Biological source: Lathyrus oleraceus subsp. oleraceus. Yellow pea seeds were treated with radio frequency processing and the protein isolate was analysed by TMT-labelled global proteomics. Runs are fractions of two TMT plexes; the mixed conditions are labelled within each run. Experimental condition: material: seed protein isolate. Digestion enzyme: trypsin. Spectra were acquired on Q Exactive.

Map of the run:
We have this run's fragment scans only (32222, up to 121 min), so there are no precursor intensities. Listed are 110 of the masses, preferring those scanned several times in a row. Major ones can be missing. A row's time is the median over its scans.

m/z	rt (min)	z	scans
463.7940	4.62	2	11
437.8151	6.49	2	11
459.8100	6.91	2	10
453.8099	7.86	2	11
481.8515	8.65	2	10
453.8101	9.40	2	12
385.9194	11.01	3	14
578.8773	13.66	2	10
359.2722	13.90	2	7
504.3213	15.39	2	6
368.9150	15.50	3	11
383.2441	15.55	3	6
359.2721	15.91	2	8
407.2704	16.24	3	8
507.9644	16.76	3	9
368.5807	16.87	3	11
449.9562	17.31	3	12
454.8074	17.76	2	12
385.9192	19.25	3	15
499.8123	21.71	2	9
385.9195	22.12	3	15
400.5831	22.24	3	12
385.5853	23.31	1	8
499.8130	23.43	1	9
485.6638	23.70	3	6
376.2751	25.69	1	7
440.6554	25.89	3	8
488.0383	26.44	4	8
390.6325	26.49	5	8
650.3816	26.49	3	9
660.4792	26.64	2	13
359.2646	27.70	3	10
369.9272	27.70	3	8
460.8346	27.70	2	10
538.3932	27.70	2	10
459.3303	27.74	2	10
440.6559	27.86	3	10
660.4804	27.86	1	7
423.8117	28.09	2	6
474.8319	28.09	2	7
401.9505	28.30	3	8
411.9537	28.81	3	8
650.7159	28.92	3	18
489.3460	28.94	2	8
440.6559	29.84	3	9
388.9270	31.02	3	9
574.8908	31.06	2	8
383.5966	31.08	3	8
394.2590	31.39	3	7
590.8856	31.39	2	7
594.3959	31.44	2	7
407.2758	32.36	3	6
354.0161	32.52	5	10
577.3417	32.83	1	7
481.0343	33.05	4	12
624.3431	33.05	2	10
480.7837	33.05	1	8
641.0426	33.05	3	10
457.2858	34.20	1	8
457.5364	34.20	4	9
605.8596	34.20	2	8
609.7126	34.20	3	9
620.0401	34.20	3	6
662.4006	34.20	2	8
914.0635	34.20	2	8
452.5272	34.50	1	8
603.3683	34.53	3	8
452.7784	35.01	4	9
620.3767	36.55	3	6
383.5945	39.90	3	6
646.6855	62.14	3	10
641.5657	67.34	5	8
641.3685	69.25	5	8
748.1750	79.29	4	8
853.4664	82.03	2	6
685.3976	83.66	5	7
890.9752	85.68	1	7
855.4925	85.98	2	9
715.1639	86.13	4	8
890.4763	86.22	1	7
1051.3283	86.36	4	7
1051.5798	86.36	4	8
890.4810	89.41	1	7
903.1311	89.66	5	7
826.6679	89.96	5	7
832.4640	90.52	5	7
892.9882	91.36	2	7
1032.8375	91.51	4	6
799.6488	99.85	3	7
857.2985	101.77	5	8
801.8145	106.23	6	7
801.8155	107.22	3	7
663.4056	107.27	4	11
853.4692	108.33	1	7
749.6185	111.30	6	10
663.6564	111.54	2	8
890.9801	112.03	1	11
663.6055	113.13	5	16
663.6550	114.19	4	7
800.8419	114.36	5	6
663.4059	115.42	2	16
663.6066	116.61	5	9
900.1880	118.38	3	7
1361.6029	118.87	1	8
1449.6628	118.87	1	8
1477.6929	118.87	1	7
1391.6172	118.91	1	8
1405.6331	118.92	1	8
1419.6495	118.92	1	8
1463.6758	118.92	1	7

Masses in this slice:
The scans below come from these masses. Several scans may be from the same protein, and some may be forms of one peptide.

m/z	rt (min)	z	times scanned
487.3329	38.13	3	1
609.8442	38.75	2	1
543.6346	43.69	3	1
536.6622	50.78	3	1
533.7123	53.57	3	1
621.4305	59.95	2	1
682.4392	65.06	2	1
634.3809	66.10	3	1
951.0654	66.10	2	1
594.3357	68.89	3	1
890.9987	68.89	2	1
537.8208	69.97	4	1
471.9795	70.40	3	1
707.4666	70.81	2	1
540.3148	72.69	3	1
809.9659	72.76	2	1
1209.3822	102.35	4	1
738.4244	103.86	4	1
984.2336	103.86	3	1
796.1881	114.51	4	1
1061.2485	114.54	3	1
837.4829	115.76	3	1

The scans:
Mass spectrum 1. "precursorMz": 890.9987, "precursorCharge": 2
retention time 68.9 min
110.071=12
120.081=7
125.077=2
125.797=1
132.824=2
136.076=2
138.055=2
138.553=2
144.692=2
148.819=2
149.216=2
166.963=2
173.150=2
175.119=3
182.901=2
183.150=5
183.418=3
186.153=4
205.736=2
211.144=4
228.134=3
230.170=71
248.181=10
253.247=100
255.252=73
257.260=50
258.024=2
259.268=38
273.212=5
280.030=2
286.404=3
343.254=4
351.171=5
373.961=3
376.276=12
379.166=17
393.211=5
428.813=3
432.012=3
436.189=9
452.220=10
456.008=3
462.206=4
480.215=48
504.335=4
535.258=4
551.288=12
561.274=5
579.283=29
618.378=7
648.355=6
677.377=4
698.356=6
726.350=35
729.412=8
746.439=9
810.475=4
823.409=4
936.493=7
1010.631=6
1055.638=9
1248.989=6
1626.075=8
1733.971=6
Matched peaks:
376.276 → y1 +K[+229.1629]
504.335 → y2 +Q
618.378 → y3 +N
746.439 → y4 +Q
1055.638 → y7 +PLV
379.166 → b1 +[+229.1629]-C[+45.9877]
480.215 → b2 +T
579.283 → b3 +V
726.350 → b4 +F
823.409 → b5 +P
936.493 → b6 +L
729.412 → y4-NH3
462.206 → b2-H2O
561.274 → b3-H2O
351.171 → a1
452.220 → a2
551.288 → a3
698.356 → a4
120.081 → Imm-F
230.170 → whole tag
Proposed sequence: [+229.1629]-C[+45.9877]TVFPLVQNQK[+229.1629]
P(correct): 90%
Other contenders: none
Protein: glycine--tRNA ligase (KIW84_036266, A0A9D4Y4F8)

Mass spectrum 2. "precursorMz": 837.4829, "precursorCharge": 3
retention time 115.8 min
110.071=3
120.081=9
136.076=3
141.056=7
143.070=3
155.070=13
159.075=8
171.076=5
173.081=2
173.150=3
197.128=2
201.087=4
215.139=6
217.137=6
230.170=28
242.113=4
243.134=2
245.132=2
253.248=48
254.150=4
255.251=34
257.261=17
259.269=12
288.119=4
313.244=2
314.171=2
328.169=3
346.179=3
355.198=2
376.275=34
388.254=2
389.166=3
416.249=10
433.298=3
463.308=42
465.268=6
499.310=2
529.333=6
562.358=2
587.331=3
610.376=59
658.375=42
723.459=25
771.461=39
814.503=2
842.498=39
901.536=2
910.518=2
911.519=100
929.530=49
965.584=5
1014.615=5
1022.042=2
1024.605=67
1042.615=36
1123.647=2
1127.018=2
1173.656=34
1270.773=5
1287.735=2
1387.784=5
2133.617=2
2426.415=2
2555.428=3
Matched peaks:
376.275 → y1 +K[TMT6plex]
463.308 → y2 +S
610.376 → y3 +F
723.459 → y4 +I
965.584 → y6 +EL
1123.647 → y8 +SA
416.249 → b1 +[TMT6plex]-W
529.333 → b2 +L
658.375 → b3 +E
771.461 → b4 +L
842.498 → b5 +A
929.530 → b6 +S
1042.615 → b7 +L
1173.656 → b8 +M
1387.784 → b10 +IT
911.519 → b6-H2O
1024.605 → b7-H2O
388.254 → a1
814.503 → a5
901.536 → a6
1014.615 → a7
159.075 → AS internal
197.128 → IT-H2O internal
201.087 → AE internal
215.139 → IT internal
217.137 → LM-CO internal
243.134 → LE internal
245.132 → LM internal
288.119 → SAE internal
314.171 → ELA internal
328.169 → MIT-H2O internal
346.179 → MIT internal
389.166 → TSAE internal
120.081 → Imm-F
230.170 → whole tag
Proposed sequence: [TMT6plex]-WLELASLMITSAELIFSK[TMT6plex]
P(correct): 99%
Other contenders: none
Protein: Eukaryotic translation initiation factor 3 subunit M (KIW84_011694, A0A9D5BFP1)

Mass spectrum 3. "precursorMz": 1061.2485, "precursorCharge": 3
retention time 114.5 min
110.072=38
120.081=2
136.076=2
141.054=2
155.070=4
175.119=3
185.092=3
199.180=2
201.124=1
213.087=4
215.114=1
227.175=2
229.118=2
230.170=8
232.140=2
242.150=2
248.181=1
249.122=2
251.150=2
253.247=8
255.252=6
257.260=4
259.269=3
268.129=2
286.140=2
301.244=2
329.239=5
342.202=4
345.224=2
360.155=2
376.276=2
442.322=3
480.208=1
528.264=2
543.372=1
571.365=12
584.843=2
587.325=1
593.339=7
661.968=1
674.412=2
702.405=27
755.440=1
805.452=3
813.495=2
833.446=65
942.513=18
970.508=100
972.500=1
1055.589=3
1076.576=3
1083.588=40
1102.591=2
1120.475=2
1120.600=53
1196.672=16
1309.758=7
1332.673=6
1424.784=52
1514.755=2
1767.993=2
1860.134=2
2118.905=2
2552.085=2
Matched peaks:
175.119 → y1 +R
232.140 → y2 +G
345.224 → y3 +L
593.339 → y5 +TF
1120.600 → y10
1332.673 → y12 +PD
329.239 → b1 +[TMT6plex]-V
442.322 → b2 +L
571.365 → b3 +E
702.405 → b4 +M
833.446 → b5 +M
970.508 → b6 +H
1083.588 → b7 +L
1196.672 → b8 +L
1309.758 → b9 +L
1424.784 → b10 +D
215.114 → y2-NH3
1102.591 → y10-H2O
1514.755 → y14-NH3
301.244 → a1
543.372 → a3
674.412 → a4
805.452 → a5
942.513 → a6
1055.589 → a7
185.092 → PS internal
199.180 → LL-CO internal
201.124 → LD-CO internal
213.087 → PD internal
227.175 → LL internal
229.118 → LD internal
242.150 → LQ internal
249.122 → TF internal
251.150 → HL internal
268.129 → PST-H2O internal
286.140 → PST internal
342.202 → LLD internal
528.264 → PSTLE internal
110.072 → Imm-H
120.081 → Imm-F
230.170 → whole tag
Proposed sequence: [TMT6plex]-VLEMMHLLLDILQAPDPSTLETFLGR
P(correct): 65%
Other contenders: [TMT6plex]-VLEMMHLLLDLLQAPDPSTLETFLGR (35%)
Protein: Sucrose synthase 2 (SUS2, O24301)

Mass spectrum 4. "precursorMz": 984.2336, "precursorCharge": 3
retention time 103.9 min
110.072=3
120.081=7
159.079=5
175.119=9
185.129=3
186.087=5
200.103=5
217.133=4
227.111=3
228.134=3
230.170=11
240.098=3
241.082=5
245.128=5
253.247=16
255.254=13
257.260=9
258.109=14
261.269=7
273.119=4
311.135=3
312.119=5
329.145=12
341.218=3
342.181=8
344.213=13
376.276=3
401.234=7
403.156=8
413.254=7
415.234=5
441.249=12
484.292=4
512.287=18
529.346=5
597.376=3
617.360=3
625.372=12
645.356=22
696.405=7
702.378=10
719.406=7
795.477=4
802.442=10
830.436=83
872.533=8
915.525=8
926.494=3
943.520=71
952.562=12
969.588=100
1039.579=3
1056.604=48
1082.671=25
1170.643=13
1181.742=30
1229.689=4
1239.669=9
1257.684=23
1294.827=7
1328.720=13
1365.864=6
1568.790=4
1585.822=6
Matched peaks:
175.119 → y1 +R
529.346 → y5
872.533 → y8 +PFV
969.588 → y9 +P
1082.671 → y10 +L
1181.742 → y11 +V
1294.827 → y12 +I
1365.864 → y13 +A
344.213 → b1 +[TMT6plex]-N
401.234 → b2 +G
645.356 → b4 +PF
702.378 → b5 +G
830.436 → b6 +Q
943.520 → b7 +I
1056.604 → b8 +I
1170.643 → b9 +N
1257.684 → b10 +S
1328.720 → b11 +A
1585.822 → b13 +QE
952.562 → y9-NH3
926.494 → b7-NH3
1039.579 → b8-NH3
1239.669 → b10-H2O
1568.790 → b13-NH3
617.360 → a4
802.442 → a6
915.525 → a7
1229.689 → a10
185.129 → AI internal
186.087 → GQ internal
200.103 → AQ internal
217.133 → PF-CO internal
228.134 → IN internal
240.098 → QE-H2O internal
245.128 → PF internal
258.109 → QE internal
273.119 → NSA internal
311.135 → AQE-H2O internal
329.145 → AQE internal
341.218 → IIN internal
342.181 → PPF internal
415.234 → PFVA internal
441.249 → PPFV internal
512.287 → PPFVA internal
625.372 → PPFVAI internal
120.081 → Imm-F
230.170 → whole tag
Proposed sequence: [TMT6plex]-NGPFGQIINSAQEAIVLPPFVAIAVR
P(correct): 99%
Other contenders: none
Protein: Sucrose synthase 2 (SUS2, O24301)

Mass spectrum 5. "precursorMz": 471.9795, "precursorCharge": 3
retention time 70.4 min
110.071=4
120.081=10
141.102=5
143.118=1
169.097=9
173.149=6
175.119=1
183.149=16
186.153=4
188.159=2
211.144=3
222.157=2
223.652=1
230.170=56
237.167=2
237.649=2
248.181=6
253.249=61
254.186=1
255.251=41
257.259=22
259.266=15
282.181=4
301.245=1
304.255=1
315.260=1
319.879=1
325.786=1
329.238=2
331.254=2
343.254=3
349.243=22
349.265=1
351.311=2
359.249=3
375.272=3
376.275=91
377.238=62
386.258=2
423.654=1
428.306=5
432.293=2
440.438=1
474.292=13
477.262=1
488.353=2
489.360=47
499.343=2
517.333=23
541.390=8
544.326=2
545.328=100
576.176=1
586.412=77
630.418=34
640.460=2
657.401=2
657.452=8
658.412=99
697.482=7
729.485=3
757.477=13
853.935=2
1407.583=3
Matched peaks:
376.275 → y1 +K[TMT6plex]
489.360 → y2 +I
586.412 → y3 +P
657.452 → y4 +A
377.238 → b1 +[TMT6plex]-F
474.292 → b2 +P
545.328 → b3 +A
658.412 → b4 +L
757.477 → b5 +V
359.249 → y1-NH3
349.243 → a1
517.333 → a3
630.418 → a4
729.485 → a5
141.102 → PA-CO internal
169.097 → PA internal
183.149 → PI-CO internal
211.144 → PI internal
282.181 → PAL internal
120.081 → Imm-F
230.170 → whole tag
Proposed sequence: [TMT6plex]-FPALVAPIK[TMT6plex]
P(correct): 99%
Other contenders: none
Protein: glycine--tRNA ligase (KIW84_036266, A0A9D4Y4F8)

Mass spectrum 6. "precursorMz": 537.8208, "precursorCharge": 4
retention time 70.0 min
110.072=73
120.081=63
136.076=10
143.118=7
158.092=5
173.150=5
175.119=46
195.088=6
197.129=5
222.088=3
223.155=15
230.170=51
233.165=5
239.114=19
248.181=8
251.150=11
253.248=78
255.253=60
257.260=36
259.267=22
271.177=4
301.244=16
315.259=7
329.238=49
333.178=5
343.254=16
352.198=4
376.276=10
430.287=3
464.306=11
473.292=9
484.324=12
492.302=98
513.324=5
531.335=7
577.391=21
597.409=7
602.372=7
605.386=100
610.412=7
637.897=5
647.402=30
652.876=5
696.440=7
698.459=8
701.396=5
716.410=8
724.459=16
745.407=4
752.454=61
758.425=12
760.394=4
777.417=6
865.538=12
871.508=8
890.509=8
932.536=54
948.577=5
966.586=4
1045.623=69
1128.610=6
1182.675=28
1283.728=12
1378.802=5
Matched peaks:
175.119 → y1 +R
647.402 → y3 +K[TMT6plex]D
932.536 → y6 +GID
1045.623 → y7 +L
1182.675 → y8 +H
1283.728 → y9 +T
329.238 → b1 +[TMT6plex]-V
492.302 → b2 +Y
605.386 → b3 +L
752.454 → b4 +F
865.538 → b5 +L
966.586 → b6 +T
158.092 → y1-NH3
745.407 → y4-NH3
1378.802 → y10-H2O
948.577 → b6-H2O
301.244 → a1
464.306 → a2
577.391 → a3
724.459 → a4
223.155 → HL-CO internal
239.114 → TH internal
251.150 → HL internal
352.198 → LTH internal
473.292 → DK[TMT6plex] internal
110.072 → Imm-H
120.081 → Imm-F
136.076 → Imm-Y
230.170 → whole tag
Proposed sequence: [TMT6plex]-VYLFLTHLGIDK[TMT6plex]DR
P(correct): 99%
Other contenders: none
Protein: glycine--tRNA ligase (KIW84_036266, A0A9D4Y4F8)
Likely co-fragmented peptide: [TMT6plex]-ISTANSLTLPVLR, 3+, precursor 538.67. Ions: b2 430.287, y4 484.324, b3 531.335, y5 597.409, b4 602.372, y6 698.459, b5 716.410

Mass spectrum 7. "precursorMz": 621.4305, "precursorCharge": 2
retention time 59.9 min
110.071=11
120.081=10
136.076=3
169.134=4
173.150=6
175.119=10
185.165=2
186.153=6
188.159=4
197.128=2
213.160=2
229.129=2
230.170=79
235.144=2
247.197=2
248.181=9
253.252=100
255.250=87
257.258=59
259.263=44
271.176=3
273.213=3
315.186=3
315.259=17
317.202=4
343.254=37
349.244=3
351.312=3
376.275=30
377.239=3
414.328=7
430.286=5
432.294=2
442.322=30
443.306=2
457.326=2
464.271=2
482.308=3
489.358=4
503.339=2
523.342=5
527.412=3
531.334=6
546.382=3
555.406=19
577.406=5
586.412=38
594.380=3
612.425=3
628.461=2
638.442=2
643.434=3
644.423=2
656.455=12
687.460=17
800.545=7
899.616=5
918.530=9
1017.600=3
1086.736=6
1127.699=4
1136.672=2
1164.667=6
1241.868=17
Matched peaks:
376.275 → y1 +K[TMT6plex]
489.358 → y2 +I
586.412 → y3 +P
687.460 → y4 +T
800.545 → y5 +I
899.616 → y6 +V
343.254 → b1 +[TMT6plex]-L
442.322 → b2 +V
555.406 → b3 +I
656.455 → b4 +T
638.442 → b4-H2O
315.259 → a1
414.328 → a2
527.412 → a3
628.461 → a4
612.425 → precursor-H2O^2+
230.170 → whole tag
Proposed sequence: [TMT6plex]-LVITPIK[TMT6plex]
P(correct): 99%
Other contenders: none
Protein: glycine--tRNA ligase (KIW84_036266, A0A9D4Y4F8)

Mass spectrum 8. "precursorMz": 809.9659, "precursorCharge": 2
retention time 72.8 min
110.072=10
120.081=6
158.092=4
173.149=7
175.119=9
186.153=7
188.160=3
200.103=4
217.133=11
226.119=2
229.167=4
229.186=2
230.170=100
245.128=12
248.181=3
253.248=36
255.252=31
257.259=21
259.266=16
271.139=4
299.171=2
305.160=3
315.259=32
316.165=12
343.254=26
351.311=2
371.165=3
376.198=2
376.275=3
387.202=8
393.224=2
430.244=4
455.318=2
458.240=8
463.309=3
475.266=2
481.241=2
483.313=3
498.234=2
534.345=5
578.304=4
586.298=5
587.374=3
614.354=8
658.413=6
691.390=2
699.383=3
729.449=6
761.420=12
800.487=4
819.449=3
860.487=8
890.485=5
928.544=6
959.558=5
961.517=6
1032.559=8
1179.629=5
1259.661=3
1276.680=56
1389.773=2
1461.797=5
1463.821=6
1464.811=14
Matched peaks:
175.119 → y1 +R
393.224 → y3 +AF
578.304 → y5 +GQ
691.390 → y6 +I
819.449 → y7 +Q
890.485 → y8 +A
961.517 → y9 +A
1032.559 → y10 +A
1179.629 → y11 +F
1276.680 → y12 +P
343.254 → b1 +[TMT6plex]-L
587.374 → b3 +PF
658.413 → b4 +A
729.449 → b5 +A
800.487 → b6 +A
928.544 → b7 +Q
158.092 → y1-NH3
305.160 → y2-NH3
376.198 → y3-NH3
1259.661 → y12-NH3
315.259 → a1
271.139 → AAQ internal
299.171 → QIG internal
316.165 → PFA internal
387.202 → PFAA internal
458.240 → PFAAA internal
586.298 → PFAAAQ internal
120.081 → Imm-F
230.170 → whole tag
Proposed sequence: [TMT6plex]-LPFAAAQIGQAFR
P(correct): 99%
Other contenders: none
Protein: glycine--tRNA ligase (KIW84_036266, A0A9D4Y4F8)

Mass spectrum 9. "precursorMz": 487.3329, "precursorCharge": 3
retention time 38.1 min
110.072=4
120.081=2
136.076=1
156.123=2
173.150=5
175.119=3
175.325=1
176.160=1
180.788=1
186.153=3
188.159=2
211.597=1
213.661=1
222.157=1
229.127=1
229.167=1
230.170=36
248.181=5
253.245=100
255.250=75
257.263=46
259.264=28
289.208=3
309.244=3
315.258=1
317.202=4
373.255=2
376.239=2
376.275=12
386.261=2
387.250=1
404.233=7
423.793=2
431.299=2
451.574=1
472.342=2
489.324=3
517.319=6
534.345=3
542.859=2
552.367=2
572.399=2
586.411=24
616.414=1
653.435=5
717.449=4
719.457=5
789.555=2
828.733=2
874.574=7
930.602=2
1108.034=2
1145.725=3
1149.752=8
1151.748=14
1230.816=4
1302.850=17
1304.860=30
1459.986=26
Matched peaks:
376.275 → y1 +K[TMT6plex]
586.411 → y3 +PL
472.342 → y4^2+ +K[TMT6plex]
572.399 → y6^2+ +SI
317.202 → b1 +[TMT6plex]-S
404.233 → b2 +S
517.319 → b3 +I
874.574 → b4 +K[TMT6plex]
542.859 → b6^2+ +PL
534.345 → b6-NH3^2+
289.208 → a1
376.239 → a2
489.324 → a3
1459.986 → precursor
230.170 → whole tag
Proposed sequence: [TMT6plex]-SSIK[TMT6plex]PLK[TMT6plex]
P(correct): 60%
Other contenders: none
Protein: Uncharacterized protein (KIW84_076739, A0A9D5A1J7), if the peptide is right

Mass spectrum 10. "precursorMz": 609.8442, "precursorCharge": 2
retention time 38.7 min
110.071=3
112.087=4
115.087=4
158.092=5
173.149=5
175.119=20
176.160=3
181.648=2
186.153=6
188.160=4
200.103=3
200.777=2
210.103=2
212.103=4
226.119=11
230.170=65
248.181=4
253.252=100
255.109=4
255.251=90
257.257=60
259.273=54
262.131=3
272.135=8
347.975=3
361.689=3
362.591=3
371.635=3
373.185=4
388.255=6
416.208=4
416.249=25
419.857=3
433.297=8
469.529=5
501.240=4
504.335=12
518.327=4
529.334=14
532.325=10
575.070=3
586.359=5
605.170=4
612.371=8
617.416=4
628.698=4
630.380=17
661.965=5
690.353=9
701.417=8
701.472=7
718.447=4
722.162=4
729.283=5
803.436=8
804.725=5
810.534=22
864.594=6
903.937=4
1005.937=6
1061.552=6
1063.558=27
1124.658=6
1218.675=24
Matched peaks:
175.119 → y1 +R
690.353 → y6
803.436 → y7 +I
416.249 → b1 +[TMT6plex]-W
529.334 → b2 +I
630.380 → b3 +T
701.417 → b4 +A
158.092 → y1-NH3
272.135 → y2-NH3
373.185 → y3-NH3
501.240 → y4-NH3
612.371 → b3-H2O
388.255 → a1
1218.675 → precursor
112.087 → Imm-R-NH3
230.170 → whole tag
Proposed sequence: [TMT6plex]-WITAQTNR
P(correct): 95%
Other contenders: none
Protein: Sucrose synthase 2 (SUS2, O24301)

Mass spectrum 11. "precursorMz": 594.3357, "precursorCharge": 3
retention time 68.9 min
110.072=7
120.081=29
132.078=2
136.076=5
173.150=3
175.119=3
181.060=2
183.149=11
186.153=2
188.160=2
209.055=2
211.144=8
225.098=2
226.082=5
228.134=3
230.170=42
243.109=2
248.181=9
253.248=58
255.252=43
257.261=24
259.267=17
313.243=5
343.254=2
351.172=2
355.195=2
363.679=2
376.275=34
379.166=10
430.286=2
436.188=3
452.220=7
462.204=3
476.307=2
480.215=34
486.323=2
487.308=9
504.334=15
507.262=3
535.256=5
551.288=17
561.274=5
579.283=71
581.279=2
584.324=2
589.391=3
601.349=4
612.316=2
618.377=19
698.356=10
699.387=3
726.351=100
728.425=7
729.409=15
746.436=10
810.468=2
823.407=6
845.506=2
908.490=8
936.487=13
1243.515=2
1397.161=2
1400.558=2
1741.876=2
Same neutral mass as scan 1, in a different charge state and at about the same time. Shared peaks include that scan's b3, b4, b5, b6, y1, y2, y3 and y4.
Matched peaks:
376.275 → y1 +K[+229.1629]
504.334 → y2 +Q
618.377 → y3 +N
746.436 → y4 +Q
845.506 → y5 +V
379.166 → b1 +[+229.1629]-C[+45.9877]
480.215 → b2 +T
579.283 → b3 +V
726.351 → b4 +F
823.407 → b5 +P
936.487 → b6 +L
486.323 → y2-H2O
487.308 → y2-NH3
601.349 → y3-NH3
728.425 → y4-H2O
729.409 → y4-NH3
462.204 → b2-H2O
561.274 → b3-H2O
351.172 → a1
452.220 → a2
551.288 → a3
698.356 → a4
908.490 → a6
183.149 → PL-CO internal
211.144 → PL internal
228.134 → VQ internal
243.109 → QN internal
120.081 → Imm-F
230.170 → whole tag
Proposed sequence: [+229.1629]-C[+45.9877]TVFPLVQNQK[+229.1629]
P(correct): 90%
Other contenders: none
Protein: glycine--tRNA ligase (KIW84_036266, A0A9D4Y4F8)

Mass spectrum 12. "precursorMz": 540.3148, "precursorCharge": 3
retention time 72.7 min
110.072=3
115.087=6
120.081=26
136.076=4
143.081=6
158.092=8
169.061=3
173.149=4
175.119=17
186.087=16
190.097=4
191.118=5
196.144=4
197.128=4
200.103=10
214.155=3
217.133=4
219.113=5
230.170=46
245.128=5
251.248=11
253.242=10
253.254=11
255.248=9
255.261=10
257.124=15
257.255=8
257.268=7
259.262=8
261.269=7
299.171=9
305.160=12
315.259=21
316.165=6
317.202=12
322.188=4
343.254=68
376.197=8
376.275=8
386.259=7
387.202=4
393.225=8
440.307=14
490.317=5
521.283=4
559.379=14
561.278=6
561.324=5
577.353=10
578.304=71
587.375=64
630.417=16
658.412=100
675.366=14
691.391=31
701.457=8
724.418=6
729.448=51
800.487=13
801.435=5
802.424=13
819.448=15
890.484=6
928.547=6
The same neutral mass as scan 8, at another charge and at about the same time. The peaks in common include that scan's b6, b7, y1, y3, y5, y6, y7 and y8.
Matched peaks:
175.119 → y1 +R
322.188 → y2 +F
393.225 → y3 +A
521.283 → y4 +Q
578.304 → y5 +G
691.391 → y6 +I
819.448 → y7 +Q
890.484 → y8 +A
343.254 → b1 +[TMT6plex]-L
440.307 → b2 +P
587.375 → b3 +F
658.412 → b4 +A
729.448 → b5 +A
800.487 → b6 +A
928.547 → b7 +Q
158.092 → y1-NH3
305.160 → y2-NH3
376.197 → y3-NH3
561.278 → y5-NH3
802.424 → y7-NH3
315.259 → a1
559.379 → a3
630.417 → a4
701.457 → a5
115.087 → AA-CO internal
143.081 → AA internal
186.087 → GQ internal
191.118 → FA-CO internal
200.103 → AQ internal
217.133 → PF-CO internal
219.113 → FA internal
245.128 → PF internal
257.124 → GQA internal
299.171 → QIG internal
316.165 → PFA internal
387.202 → PFAA internal
120.081 → Imm-F
230.170 → whole tag
Proposed sequence: [TMT6plex]-LPFAAAQIGQAFR
P(correct): 99%
Other contenders: none
Protein: glycine--tRNA ligase (KIW84_036266, A0A9D4Y4F8)

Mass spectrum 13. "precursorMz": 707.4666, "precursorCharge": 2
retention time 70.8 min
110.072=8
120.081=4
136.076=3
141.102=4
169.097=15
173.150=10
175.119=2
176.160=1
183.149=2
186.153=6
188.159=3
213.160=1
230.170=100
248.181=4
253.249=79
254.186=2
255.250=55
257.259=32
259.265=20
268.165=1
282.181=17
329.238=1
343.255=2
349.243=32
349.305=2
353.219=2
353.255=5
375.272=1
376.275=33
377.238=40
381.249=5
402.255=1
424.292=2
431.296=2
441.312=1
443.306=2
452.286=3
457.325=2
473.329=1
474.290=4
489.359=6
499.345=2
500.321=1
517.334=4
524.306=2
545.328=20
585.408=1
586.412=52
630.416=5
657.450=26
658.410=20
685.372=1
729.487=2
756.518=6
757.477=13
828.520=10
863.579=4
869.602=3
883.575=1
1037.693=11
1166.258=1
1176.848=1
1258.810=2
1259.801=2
The same neutral mass as scan 5, at another charge and at about the same time. Shared peaks include scan 5's b2, b3, b4, b5, y1, y2, y3 and y4.
Matched peaks:
376.275 → y1 +K[TMT6plex]
489.359 → y2 +I
586.412 → y3 +P
657.450 → y4 +A
756.518 → y5 +V
869.602 → y6 +L
1037.693 → y8 +PA
377.238 → b1 +[TMT6plex]-F
474.290 → b2 +P
545.328 → b3 +A
658.410 → b4 +L
757.477 → b5 +V
828.520 → b6 +A
349.243 → a1
517.334 → a3
630.416 → a4
729.487 → a5
141.102 → PA-CO internal
169.097 → PA internal
213.160 → LV internal
268.165 → VAP internal
282.181 → PAL internal
381.249 → PALV internal
452.286 → PALVA internal
120.081 → Imm-F
230.170 → whole tag
Proposed sequence: [TMT6plex]-FPALVAPIK[TMT6plex]
P(correct): 99%
Other contenders: none
Protein: glycine--tRNA ligase (KIW84_036266, A0A9D4Y4F8)

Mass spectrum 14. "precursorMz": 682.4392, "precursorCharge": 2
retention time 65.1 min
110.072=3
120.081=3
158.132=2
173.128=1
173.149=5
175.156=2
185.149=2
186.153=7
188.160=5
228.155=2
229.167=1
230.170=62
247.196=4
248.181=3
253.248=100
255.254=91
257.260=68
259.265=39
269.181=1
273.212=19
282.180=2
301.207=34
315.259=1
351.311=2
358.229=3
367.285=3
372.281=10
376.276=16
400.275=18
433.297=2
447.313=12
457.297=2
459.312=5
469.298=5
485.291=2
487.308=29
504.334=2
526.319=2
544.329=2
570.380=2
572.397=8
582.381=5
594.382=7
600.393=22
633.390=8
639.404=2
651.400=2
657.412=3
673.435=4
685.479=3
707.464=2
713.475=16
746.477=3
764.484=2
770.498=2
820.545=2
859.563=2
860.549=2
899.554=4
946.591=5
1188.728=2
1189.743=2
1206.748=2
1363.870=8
Matched peaks:
376.276 → y1 +K[TMT6plex]
594.382 → y3 +AF
707.464 → y4 +L
764.484 → y5 +G
487.308 → b2 +K[TMT6plex]E
600.393 → b3 +L
657.412 → b4 +G
770.498 → b5 +L
860.549 → y6-NH3
469.298 → b2-H2O
582.381 → b3-H2O
639.404 → b4-H2O
459.312 → a2
572.397 → a3
673.435 → precursor-H2O^2+
1363.870 → precursor
120.081 → Imm-F
230.170 → whole tag
Proposed sequence: K[TMT6plex]ELGLAFK[TMT6plex]
P(correct): 70%
Other contenders: none
Protein: glycine--tRNA ligase (KIW84_036266, A0A9D4Y4F8), if the peptide is right

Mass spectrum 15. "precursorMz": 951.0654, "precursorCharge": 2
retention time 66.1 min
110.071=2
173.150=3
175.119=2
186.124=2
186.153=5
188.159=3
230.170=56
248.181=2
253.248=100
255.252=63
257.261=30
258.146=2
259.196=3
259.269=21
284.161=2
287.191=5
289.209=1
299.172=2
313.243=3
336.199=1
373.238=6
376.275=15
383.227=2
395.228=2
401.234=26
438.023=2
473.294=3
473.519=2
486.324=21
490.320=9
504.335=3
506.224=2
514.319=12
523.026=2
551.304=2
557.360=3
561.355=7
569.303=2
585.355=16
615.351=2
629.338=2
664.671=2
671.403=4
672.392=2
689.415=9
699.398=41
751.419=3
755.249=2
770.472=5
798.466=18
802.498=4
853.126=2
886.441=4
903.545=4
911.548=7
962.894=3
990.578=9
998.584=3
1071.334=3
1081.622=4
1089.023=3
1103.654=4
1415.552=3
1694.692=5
Matched peaks:
376.275 → y1 +K[TMT6plex]
490.320 → y2 +N
561.355 → y3 +A
689.415 → y4 +Q
802.498 → y5 +I
903.545 → y6 +T
990.578 → y7 +S
1103.654 → y8 +I
287.191 → b1 +[TMT6plex]-G
401.234 → b2 +N
514.319 → b3 +I
585.355 → b4 +A
699.398 → b5 +N
798.466 → b6 +V
911.548 → b7 +I
998.584 → b8 +S
473.294 → y2-NH3
671.403 → y4-H2O
672.392 → y4-NH3
383.227 → b2-H2O
1081.622 → b9-H2O
259.196 → a1
373.238 → a2
486.324 → a3
557.360 → a4
770.472 → a6
299.172 → NIA internal
230.170 → whole tag
Proposed sequence: [TMT6plex]-GNIANVISTIQANK[TMT6plex]
P(correct): 99%
Other contenders: none
Protein: Eukaryotic translation initiation factor 3 subunit M (KIW84_011694, A0A9D5BFP1)

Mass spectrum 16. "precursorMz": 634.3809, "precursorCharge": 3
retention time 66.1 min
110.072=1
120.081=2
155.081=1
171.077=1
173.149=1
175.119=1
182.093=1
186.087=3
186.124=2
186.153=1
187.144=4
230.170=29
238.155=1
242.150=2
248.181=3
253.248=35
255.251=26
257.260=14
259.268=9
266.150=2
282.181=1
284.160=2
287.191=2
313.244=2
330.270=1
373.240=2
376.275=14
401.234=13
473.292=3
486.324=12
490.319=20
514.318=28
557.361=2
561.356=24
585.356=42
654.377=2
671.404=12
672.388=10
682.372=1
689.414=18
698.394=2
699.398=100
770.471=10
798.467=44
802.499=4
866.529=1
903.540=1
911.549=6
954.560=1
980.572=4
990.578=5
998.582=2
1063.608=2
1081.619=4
The same neutral mass as scan 15, at another charge and at about the same time. Recurring here: that scan's b8, y1, y2, y3, y4, y5, y6 and y7.
Matched peaks:
376.275 → y1 +K[TMT6plex]
490.319 → y2 +N
561.356 → y3 +A
689.414 → y4 +Q
802.499 → y5 +I
903.540 → y6 +T
990.578 → y7 +S
287.191 → b1 +[TMT6plex]-G
401.234 → b2 +N
514.318 → b3 +I
585.356 → b4 +A
699.398 → b5 +N
798.467 → b6 +V
911.549 → b7 +I
998.582 → b8 +S
473.292 → y2-NH3
671.404 → y4-H2O
672.388 → y4-NH3
682.372 → b5-NH3
980.572 → b8-H2O
1081.619 → b9-H2O
373.240 → a2
486.324 → a3
557.361 → a4
770.471 → a6
186.087 → AN internal
242.150 → IQ internal
230.170 → whole tag
Proposed sequence: [TMT6plex]-GNIANVISTIQANK[TMT6plex]
P(correct): 99%
Other contenders: none
Protein: Eukaryotic translation initiation factor 3 subunit M (KIW84_011694, A0A9D5BFP1)

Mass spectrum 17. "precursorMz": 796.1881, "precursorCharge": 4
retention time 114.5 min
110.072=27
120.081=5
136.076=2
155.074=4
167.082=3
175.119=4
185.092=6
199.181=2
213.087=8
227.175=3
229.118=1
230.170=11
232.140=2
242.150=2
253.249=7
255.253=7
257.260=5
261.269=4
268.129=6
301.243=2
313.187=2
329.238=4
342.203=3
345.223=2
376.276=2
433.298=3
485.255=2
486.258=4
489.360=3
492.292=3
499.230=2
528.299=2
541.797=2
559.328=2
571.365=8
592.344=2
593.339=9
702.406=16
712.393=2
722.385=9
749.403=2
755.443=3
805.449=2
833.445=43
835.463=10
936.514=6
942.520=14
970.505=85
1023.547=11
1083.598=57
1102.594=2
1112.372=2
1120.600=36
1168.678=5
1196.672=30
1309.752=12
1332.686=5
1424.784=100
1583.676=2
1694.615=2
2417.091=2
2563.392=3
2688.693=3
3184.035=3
Matched peaks:
175.119 → y1 +R
232.140 → y2 +G
345.223 → y3 +L
492.292 → y4 +F
593.339 → y5 +T
722.385 → y6 +E
835.463 → y7 +L
936.514 → y8 +T
1023.547 → y9 +S
1120.600 → y10 +P
1332.686 → y12 +PD
329.238 → b1 +[TMT6plex]-V
571.365 → b3 +LE
702.406 → b4 +M
833.445 → b5 +M
970.505 → b6 +H
1083.598 → b7 +L
1196.672 → b8 +L
1309.752 → b9 +L
1424.784 → b10 +D
1102.594 → y10-H2O
301.243 → a1
805.449 → a5
1168.678 → a8
167.082 → PS-H2O internal
185.092 → PS internal
199.181 → LL-CO internal
213.087 → PD internal
227.175 → LL internal
229.118 → LD internal
242.150 → LQ internal
313.187 → LQA internal
342.203 → LLD internal
110.072 → Imm-H
120.081 → Imm-F
230.170 → whole tag
Proposed sequence: [TMT6plex]-VLEMMHLLLDILQAPDPSTLETFLGR
P(correct): 65%
Other contenders: [TMT6plex]-VLEMMHLLLDLLQAPDPSTLETFLGR (35%)
Protein: Sucrose synthase 2 (SUS2, O24301)

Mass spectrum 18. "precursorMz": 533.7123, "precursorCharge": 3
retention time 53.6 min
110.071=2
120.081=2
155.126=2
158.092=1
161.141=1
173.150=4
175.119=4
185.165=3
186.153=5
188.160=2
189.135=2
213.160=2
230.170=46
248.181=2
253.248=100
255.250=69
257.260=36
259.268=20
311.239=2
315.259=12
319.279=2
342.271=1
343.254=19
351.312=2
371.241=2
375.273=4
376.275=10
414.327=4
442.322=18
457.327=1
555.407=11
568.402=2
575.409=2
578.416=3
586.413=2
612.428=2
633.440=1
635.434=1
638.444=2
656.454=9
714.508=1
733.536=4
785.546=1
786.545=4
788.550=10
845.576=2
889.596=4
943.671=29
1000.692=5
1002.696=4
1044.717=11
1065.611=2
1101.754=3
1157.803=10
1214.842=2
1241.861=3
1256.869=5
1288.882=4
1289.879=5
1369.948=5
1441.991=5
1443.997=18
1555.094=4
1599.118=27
Against scan 7, the neutral mass is about 357.27 Da heavier. The peaks in common include that scan's b1, b2, b3, b4 and y1. Moved by the same mass: scan 7's y3 to 943.671 (y4 here), y4 to 1044.717 (y5 here), y5 to 1157.803 (y6 here), y6 to 1256.869 (y7 here).
Matched peaks:
376.275 → y1 +K[TMT6plex]
733.536 → y2 +K[TMT6plex]
943.671 → y4 +PI
1044.717 → y5 +T
1157.803 → y6 +I
1256.869 → y7 +V
343.254 → b1 +[TMT6plex]-L
442.322 → b2 +V
555.407 → b3 +I
656.454 → b4 +T
612.428 → b7^2+ +PIK[TMT6plex]
638.444 → b4-H2O
315.259 → a1
414.327 → a2
1599.118 → precursor
568.402 → PIK[TMT6plex] internal
230.170 → whole tag
Proposed sequence: [TMT6plex]-LVITPIK[TMT6plex]K[TMT6plex]
P(correct): 99%
Other contenders: none
Protein: glycine--tRNA ligase (KIW84_036266, A0A9D4Y4F8)

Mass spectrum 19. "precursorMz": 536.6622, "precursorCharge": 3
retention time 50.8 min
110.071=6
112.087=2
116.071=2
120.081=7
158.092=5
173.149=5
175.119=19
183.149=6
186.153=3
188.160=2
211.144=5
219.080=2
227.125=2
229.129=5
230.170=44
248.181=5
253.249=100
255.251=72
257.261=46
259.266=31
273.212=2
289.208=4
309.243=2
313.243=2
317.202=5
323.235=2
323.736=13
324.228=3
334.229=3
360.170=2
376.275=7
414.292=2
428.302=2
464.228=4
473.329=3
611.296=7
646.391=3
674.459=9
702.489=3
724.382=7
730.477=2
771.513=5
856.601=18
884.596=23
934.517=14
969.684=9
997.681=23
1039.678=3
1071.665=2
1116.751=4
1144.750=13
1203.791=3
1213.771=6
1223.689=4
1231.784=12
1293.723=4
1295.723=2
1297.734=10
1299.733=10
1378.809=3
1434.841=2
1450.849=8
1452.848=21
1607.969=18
Matched peaks:
175.119 → y1 +R
464.228 → y4 +SMA
611.296 → y5 +F
724.382 → y6 +I
934.517 → y8 +PI
646.391 → y9^2+ +K[TMT6plex]
317.202 → b1 +[TMT6plex]-S
674.459 → b2 +K[TMT6plex]
771.513 → b3 +P
884.596 → b4 +I
997.681 → b5 +I
1144.750 → b6 +F
1231.784 → b7 +S
158.092 → y1-NH3
229.129 → y2-NH3
360.170 → y3-NH3
1213.771 → b7-H2O
289.208 → a1
856.601 → a4
969.684 → a5
1116.751 → a6
1203.791 → a7
1607.969 → precursor
324.228 → PII internal
112.087 → Imm-R-NH3
120.081 → Imm-F
230.170 → whole tag
Proposed sequence: [TMT6plex]-SK[TMT6plex]PIIFSMAR
P(correct): 99%
Other contenders: none
Protein: Sucrose synthase 2 (SUS2, O24301)

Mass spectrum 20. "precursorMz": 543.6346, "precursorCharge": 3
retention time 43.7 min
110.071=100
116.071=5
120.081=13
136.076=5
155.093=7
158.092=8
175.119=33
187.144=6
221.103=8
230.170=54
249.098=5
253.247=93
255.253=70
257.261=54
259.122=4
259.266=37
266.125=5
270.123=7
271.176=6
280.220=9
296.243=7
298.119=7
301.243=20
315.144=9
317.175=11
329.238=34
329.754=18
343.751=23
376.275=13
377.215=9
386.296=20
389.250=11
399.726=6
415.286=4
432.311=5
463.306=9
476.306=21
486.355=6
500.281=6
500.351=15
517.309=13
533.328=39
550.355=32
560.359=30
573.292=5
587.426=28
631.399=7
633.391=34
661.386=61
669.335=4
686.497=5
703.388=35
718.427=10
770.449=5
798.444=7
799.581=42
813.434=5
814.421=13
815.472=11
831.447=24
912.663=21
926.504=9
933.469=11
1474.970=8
Matched peaks:
175.119 → y1 +R
389.250 → y3 +TL
517.309 → y4 +Q
703.388 → y5 +W
831.447 → y6 +Q
329.238 → b1 +[TMT6plex]-V
476.306 → b2 +F
533.328 → b3 +G
661.386 → b4 +Q
798.444 → b5 +H
399.726 → b5^2+
926.504 → b6 +Q
158.092 → y1-NH3
271.176 → y2-NH3
500.281 → y4-NH3
813.434 → y6-H2O
814.421 → y6-NH3
301.243 → a1
633.391 → a4
770.449 → a5
110.071 → Imm-H
120.081 → Imm-F
230.170 → whole tag
Proposed sequence: [TMT6plex]-VFGQHQWQTLR
P(correct): 99%
Other contenders: none
Protein: Eukaryotic translation initiation factor 3 subunit M (KIW84_011694, A0A9D5BFP1)
Likely co-fragmented peptide: [TMT6plex]-K[TMT6plex]VIISAPSK[TMT6plex], 3+, precursor 544.03. Ions: y1 376.275, y2 463.306, y3 560.359, y4 631.399, b2 686.497, y5 718.427, b3 799.581, b4 912.663

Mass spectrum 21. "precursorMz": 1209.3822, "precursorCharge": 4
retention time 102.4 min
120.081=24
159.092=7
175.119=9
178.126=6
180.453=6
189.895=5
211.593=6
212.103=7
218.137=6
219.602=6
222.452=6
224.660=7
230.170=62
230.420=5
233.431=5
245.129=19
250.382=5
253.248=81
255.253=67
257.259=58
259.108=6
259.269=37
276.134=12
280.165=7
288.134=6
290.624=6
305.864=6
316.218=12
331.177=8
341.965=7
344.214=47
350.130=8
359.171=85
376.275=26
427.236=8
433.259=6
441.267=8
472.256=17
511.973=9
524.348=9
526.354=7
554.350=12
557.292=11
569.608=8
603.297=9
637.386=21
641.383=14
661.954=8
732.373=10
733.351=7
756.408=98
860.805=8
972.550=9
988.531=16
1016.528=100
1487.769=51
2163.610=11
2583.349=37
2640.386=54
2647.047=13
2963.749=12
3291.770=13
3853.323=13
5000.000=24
Matched peaks:
376.275 → y1 +K[TMT6plex]
637.386 → y3 +NF
2583.349 → y22
2640.386 → y23 +G
344.214 → b1 +[TMT6plex]-N
441.267 → b2 +P
554.350 → b3 +L
641.383 → b4 +S
756.408 → b5 +D
1016.528 → b7 +PY
1487.769 → b11
316.218 → a1
526.354 → a3
988.531 → a7
359.171 → PFN internal
472.256 → PFNL internal
603.297 → PFNLM internal
732.373 → PYPFNL internal
120.081 → Imm-F
230.170 → whole tag
Proposed sequence: [TMT6plex]-NPLSDPYPFNLMFQTSIGPSGLASGFMRPETAQGIFVNFK[TMT6plex]
P(correct): 90%
Other contenders: none
Protein: glycine--tRNA ligase (KIW84_036266, A0A9D4Y4F8)

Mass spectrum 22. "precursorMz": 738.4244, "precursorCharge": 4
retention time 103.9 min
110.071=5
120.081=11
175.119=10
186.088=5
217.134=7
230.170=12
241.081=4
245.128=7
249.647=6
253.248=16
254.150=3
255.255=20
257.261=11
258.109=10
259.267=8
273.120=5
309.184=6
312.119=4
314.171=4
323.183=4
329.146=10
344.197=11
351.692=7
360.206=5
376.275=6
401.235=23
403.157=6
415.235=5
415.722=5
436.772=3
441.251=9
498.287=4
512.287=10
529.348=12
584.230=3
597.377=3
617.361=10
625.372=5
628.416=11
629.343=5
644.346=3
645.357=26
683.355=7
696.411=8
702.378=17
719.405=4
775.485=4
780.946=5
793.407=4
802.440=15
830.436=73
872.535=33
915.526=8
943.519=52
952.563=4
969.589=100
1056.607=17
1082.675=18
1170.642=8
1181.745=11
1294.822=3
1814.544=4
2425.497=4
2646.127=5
The same neutral mass as scan 4, in a different charge state and at about the same time. Shared peaks include that scan's b9, y1, y5, y8, y9, y10, y11 and y12.
Matched peaks:
175.119 → y1 +R
529.348 → y5
628.416 → y6 +V
775.485 → y7 +F
872.535 → y8 +P
436.772 → y8^2+
969.589 → y9 +P
1082.675 → y10 +L
1181.745 → y11 +V
1294.822 → y12 +I
401.235 → b2 +[TMT6plex]-NG
498.287 → b3 +P
645.357 → b4 +F
702.378 → b5 +G
830.436 → b6 +Q
943.519 → b7 +I
1056.607 → b8 +I
1170.642 → b9 +N
952.563 → y9-NH3
617.361 → a4
802.440 → a6
915.526 → a7
186.088 → GQ internal
217.134 → PF-CO internal
245.128 → PF internal
258.109 → QE internal
273.120 → NSA internal
314.171 → EAI internal
329.146 → AQE internal
344.197 → PFV internal
415.235 → PFVA internal
441.251 → PPFV internal
512.287 → PPFVA internal
625.372 → PPFVAI internal
120.081 → Imm-F
230.170 → whole tag
Proposed sequence: [TMT6plex]-NGPFGQIINSAQEAIVLPPFVAIAVR
P(correct): 99%
Other contenders: none
Protein: Sucrose synthase 2 (SUS2, O24301)

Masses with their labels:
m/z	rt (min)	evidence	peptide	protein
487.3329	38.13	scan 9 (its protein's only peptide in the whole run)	[TMT6plex]-SSIK[TMT6plex]PLK[TMT6plex] (uncertain)	Uncharacterized protein (A0A9D5A1J7), if the peptide is right (rests on one peptide)
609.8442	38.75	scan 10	[TMT6plex]-WITAQTNR	SUS2
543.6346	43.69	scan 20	[TMT6plex]-VFGQHQWQTLR	Eukaryotic translation initiation factor 3 subunit M (A0A9D5BFP1)
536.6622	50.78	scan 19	[TMT6plex]-SK[TMT6plex]PIIFSMAR	SUS2
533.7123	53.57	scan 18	[TMT6plex]-LVITPIK[TMT6plex]K[TMT6plex]	glycine--tRNA ligase (A0A9D4Y4F8)
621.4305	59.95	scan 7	[TMT6plex]-LVITPIK[TMT6plex]	glycine--tRNA ligase (A0A9D4Y4F8)
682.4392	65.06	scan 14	K[TMT6plex]ELGLAFK[TMT6plex] (uncertain)	glycine--tRNA ligase (A0A9D4Y4F8), if the peptide is right
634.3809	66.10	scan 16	[TMT6plex]-GNIANVISTIQANK[TMT6plex]	Eukaryotic translation initiation factor 3 subunit M (A0A9D5BFP1)
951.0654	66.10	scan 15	[TMT6plex]-GNIANVISTIQANK[TMT6plex]	Eukaryotic translation initiation factor 3 subunit M (A0A9D5BFP1)
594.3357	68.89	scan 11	[+229.1629]-C[+45.9877]TVFPLVQNQK[+229.1629]	glycine--tRNA ligase (A0A9D4Y4F8)
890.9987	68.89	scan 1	[+229.1629]-C[+45.9877]TVFPLVQNQK[+229.1629]	glycine--tRNA ligase (A0A9D4Y4F8)
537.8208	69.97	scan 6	[TMT6plex]-VYLFLTHLGIDK[TMT6plex]DR	glycine--tRNA ligase (A0A9D4Y4F8)
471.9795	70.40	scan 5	[TMT6plex]-FPALVAPIK[TMT6plex]	glycine--tRNA ligase (A0A9D4Y4F8)
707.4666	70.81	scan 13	[TMT6plex]-FPALVAPIK[TMT6plex]	glycine--tRNA ligase (A0A9D4Y4F8)
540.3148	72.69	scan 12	[TMT6plex]-LPFAAAQIGQAFR	glycine--tRNA ligase (A0A9D4Y4F8)
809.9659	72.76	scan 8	[TMT6plex]-LPFAAAQIGQAFR	glycine--tRNA ligase (A0A9D4Y4F8)
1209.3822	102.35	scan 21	[TMT6plex]-NPLSDPYPFNLMFQTSIGPSGLASGFMRPETAQGIFVNFK[TMT6plex]	glycine--tRNA ligase (A0A9D4Y4F8)
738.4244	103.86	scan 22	[TMT6plex]-NGPFGQIINSAQEAIVLPPFVAIAVR	SUS2
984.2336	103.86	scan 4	[TMT6plex]-NGPFGQIINSAQEAIVLPPFVAIAVR	SUS2
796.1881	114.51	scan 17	[TMT6plex]-VLEMMHLLLDILQAPDPSTLETFLGR (I or L uncertain)	SUS2
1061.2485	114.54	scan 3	[TMT6plex]-VLEMMHLLLDILQAPDPSTLETFLGR (I or L uncertain)	SUS2
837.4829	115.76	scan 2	[TMT6plex]-WLELASLMITSAELIFSK[TMT6plex]	Eukaryotic translation initiation factor 3 subunit M (A0A9D5BFP1)

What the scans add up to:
- Scans 1, 5, 6, 7, 8, 11, 12, 13, 18 and 21: 7 peptides of glycine--tRNA ligase (KIW84_036266, A0A9D4Y4F8). These scans cover residues 257-296, 306-318, 400-413, 482-489 and 599-618 of its 719 residues. Scan 14 may belong here too.
- Scans 2, 15, 16 and 20: 3 peptides of Eukaryotic translation initiation factor 3 subunit M (KIW84_011694, A0A9D5BFP1). These scans cover residues 53-70, 364-374 and 382-395 of its 410 residues.
- Scans 3, 4, 10, 17, 19 and 22: 4 peptides of Sucrose synthase 2 (SUS2, O24301). These scans cover residues 67-92, 250-275, 572-581 and 646-653 of its 809 residues.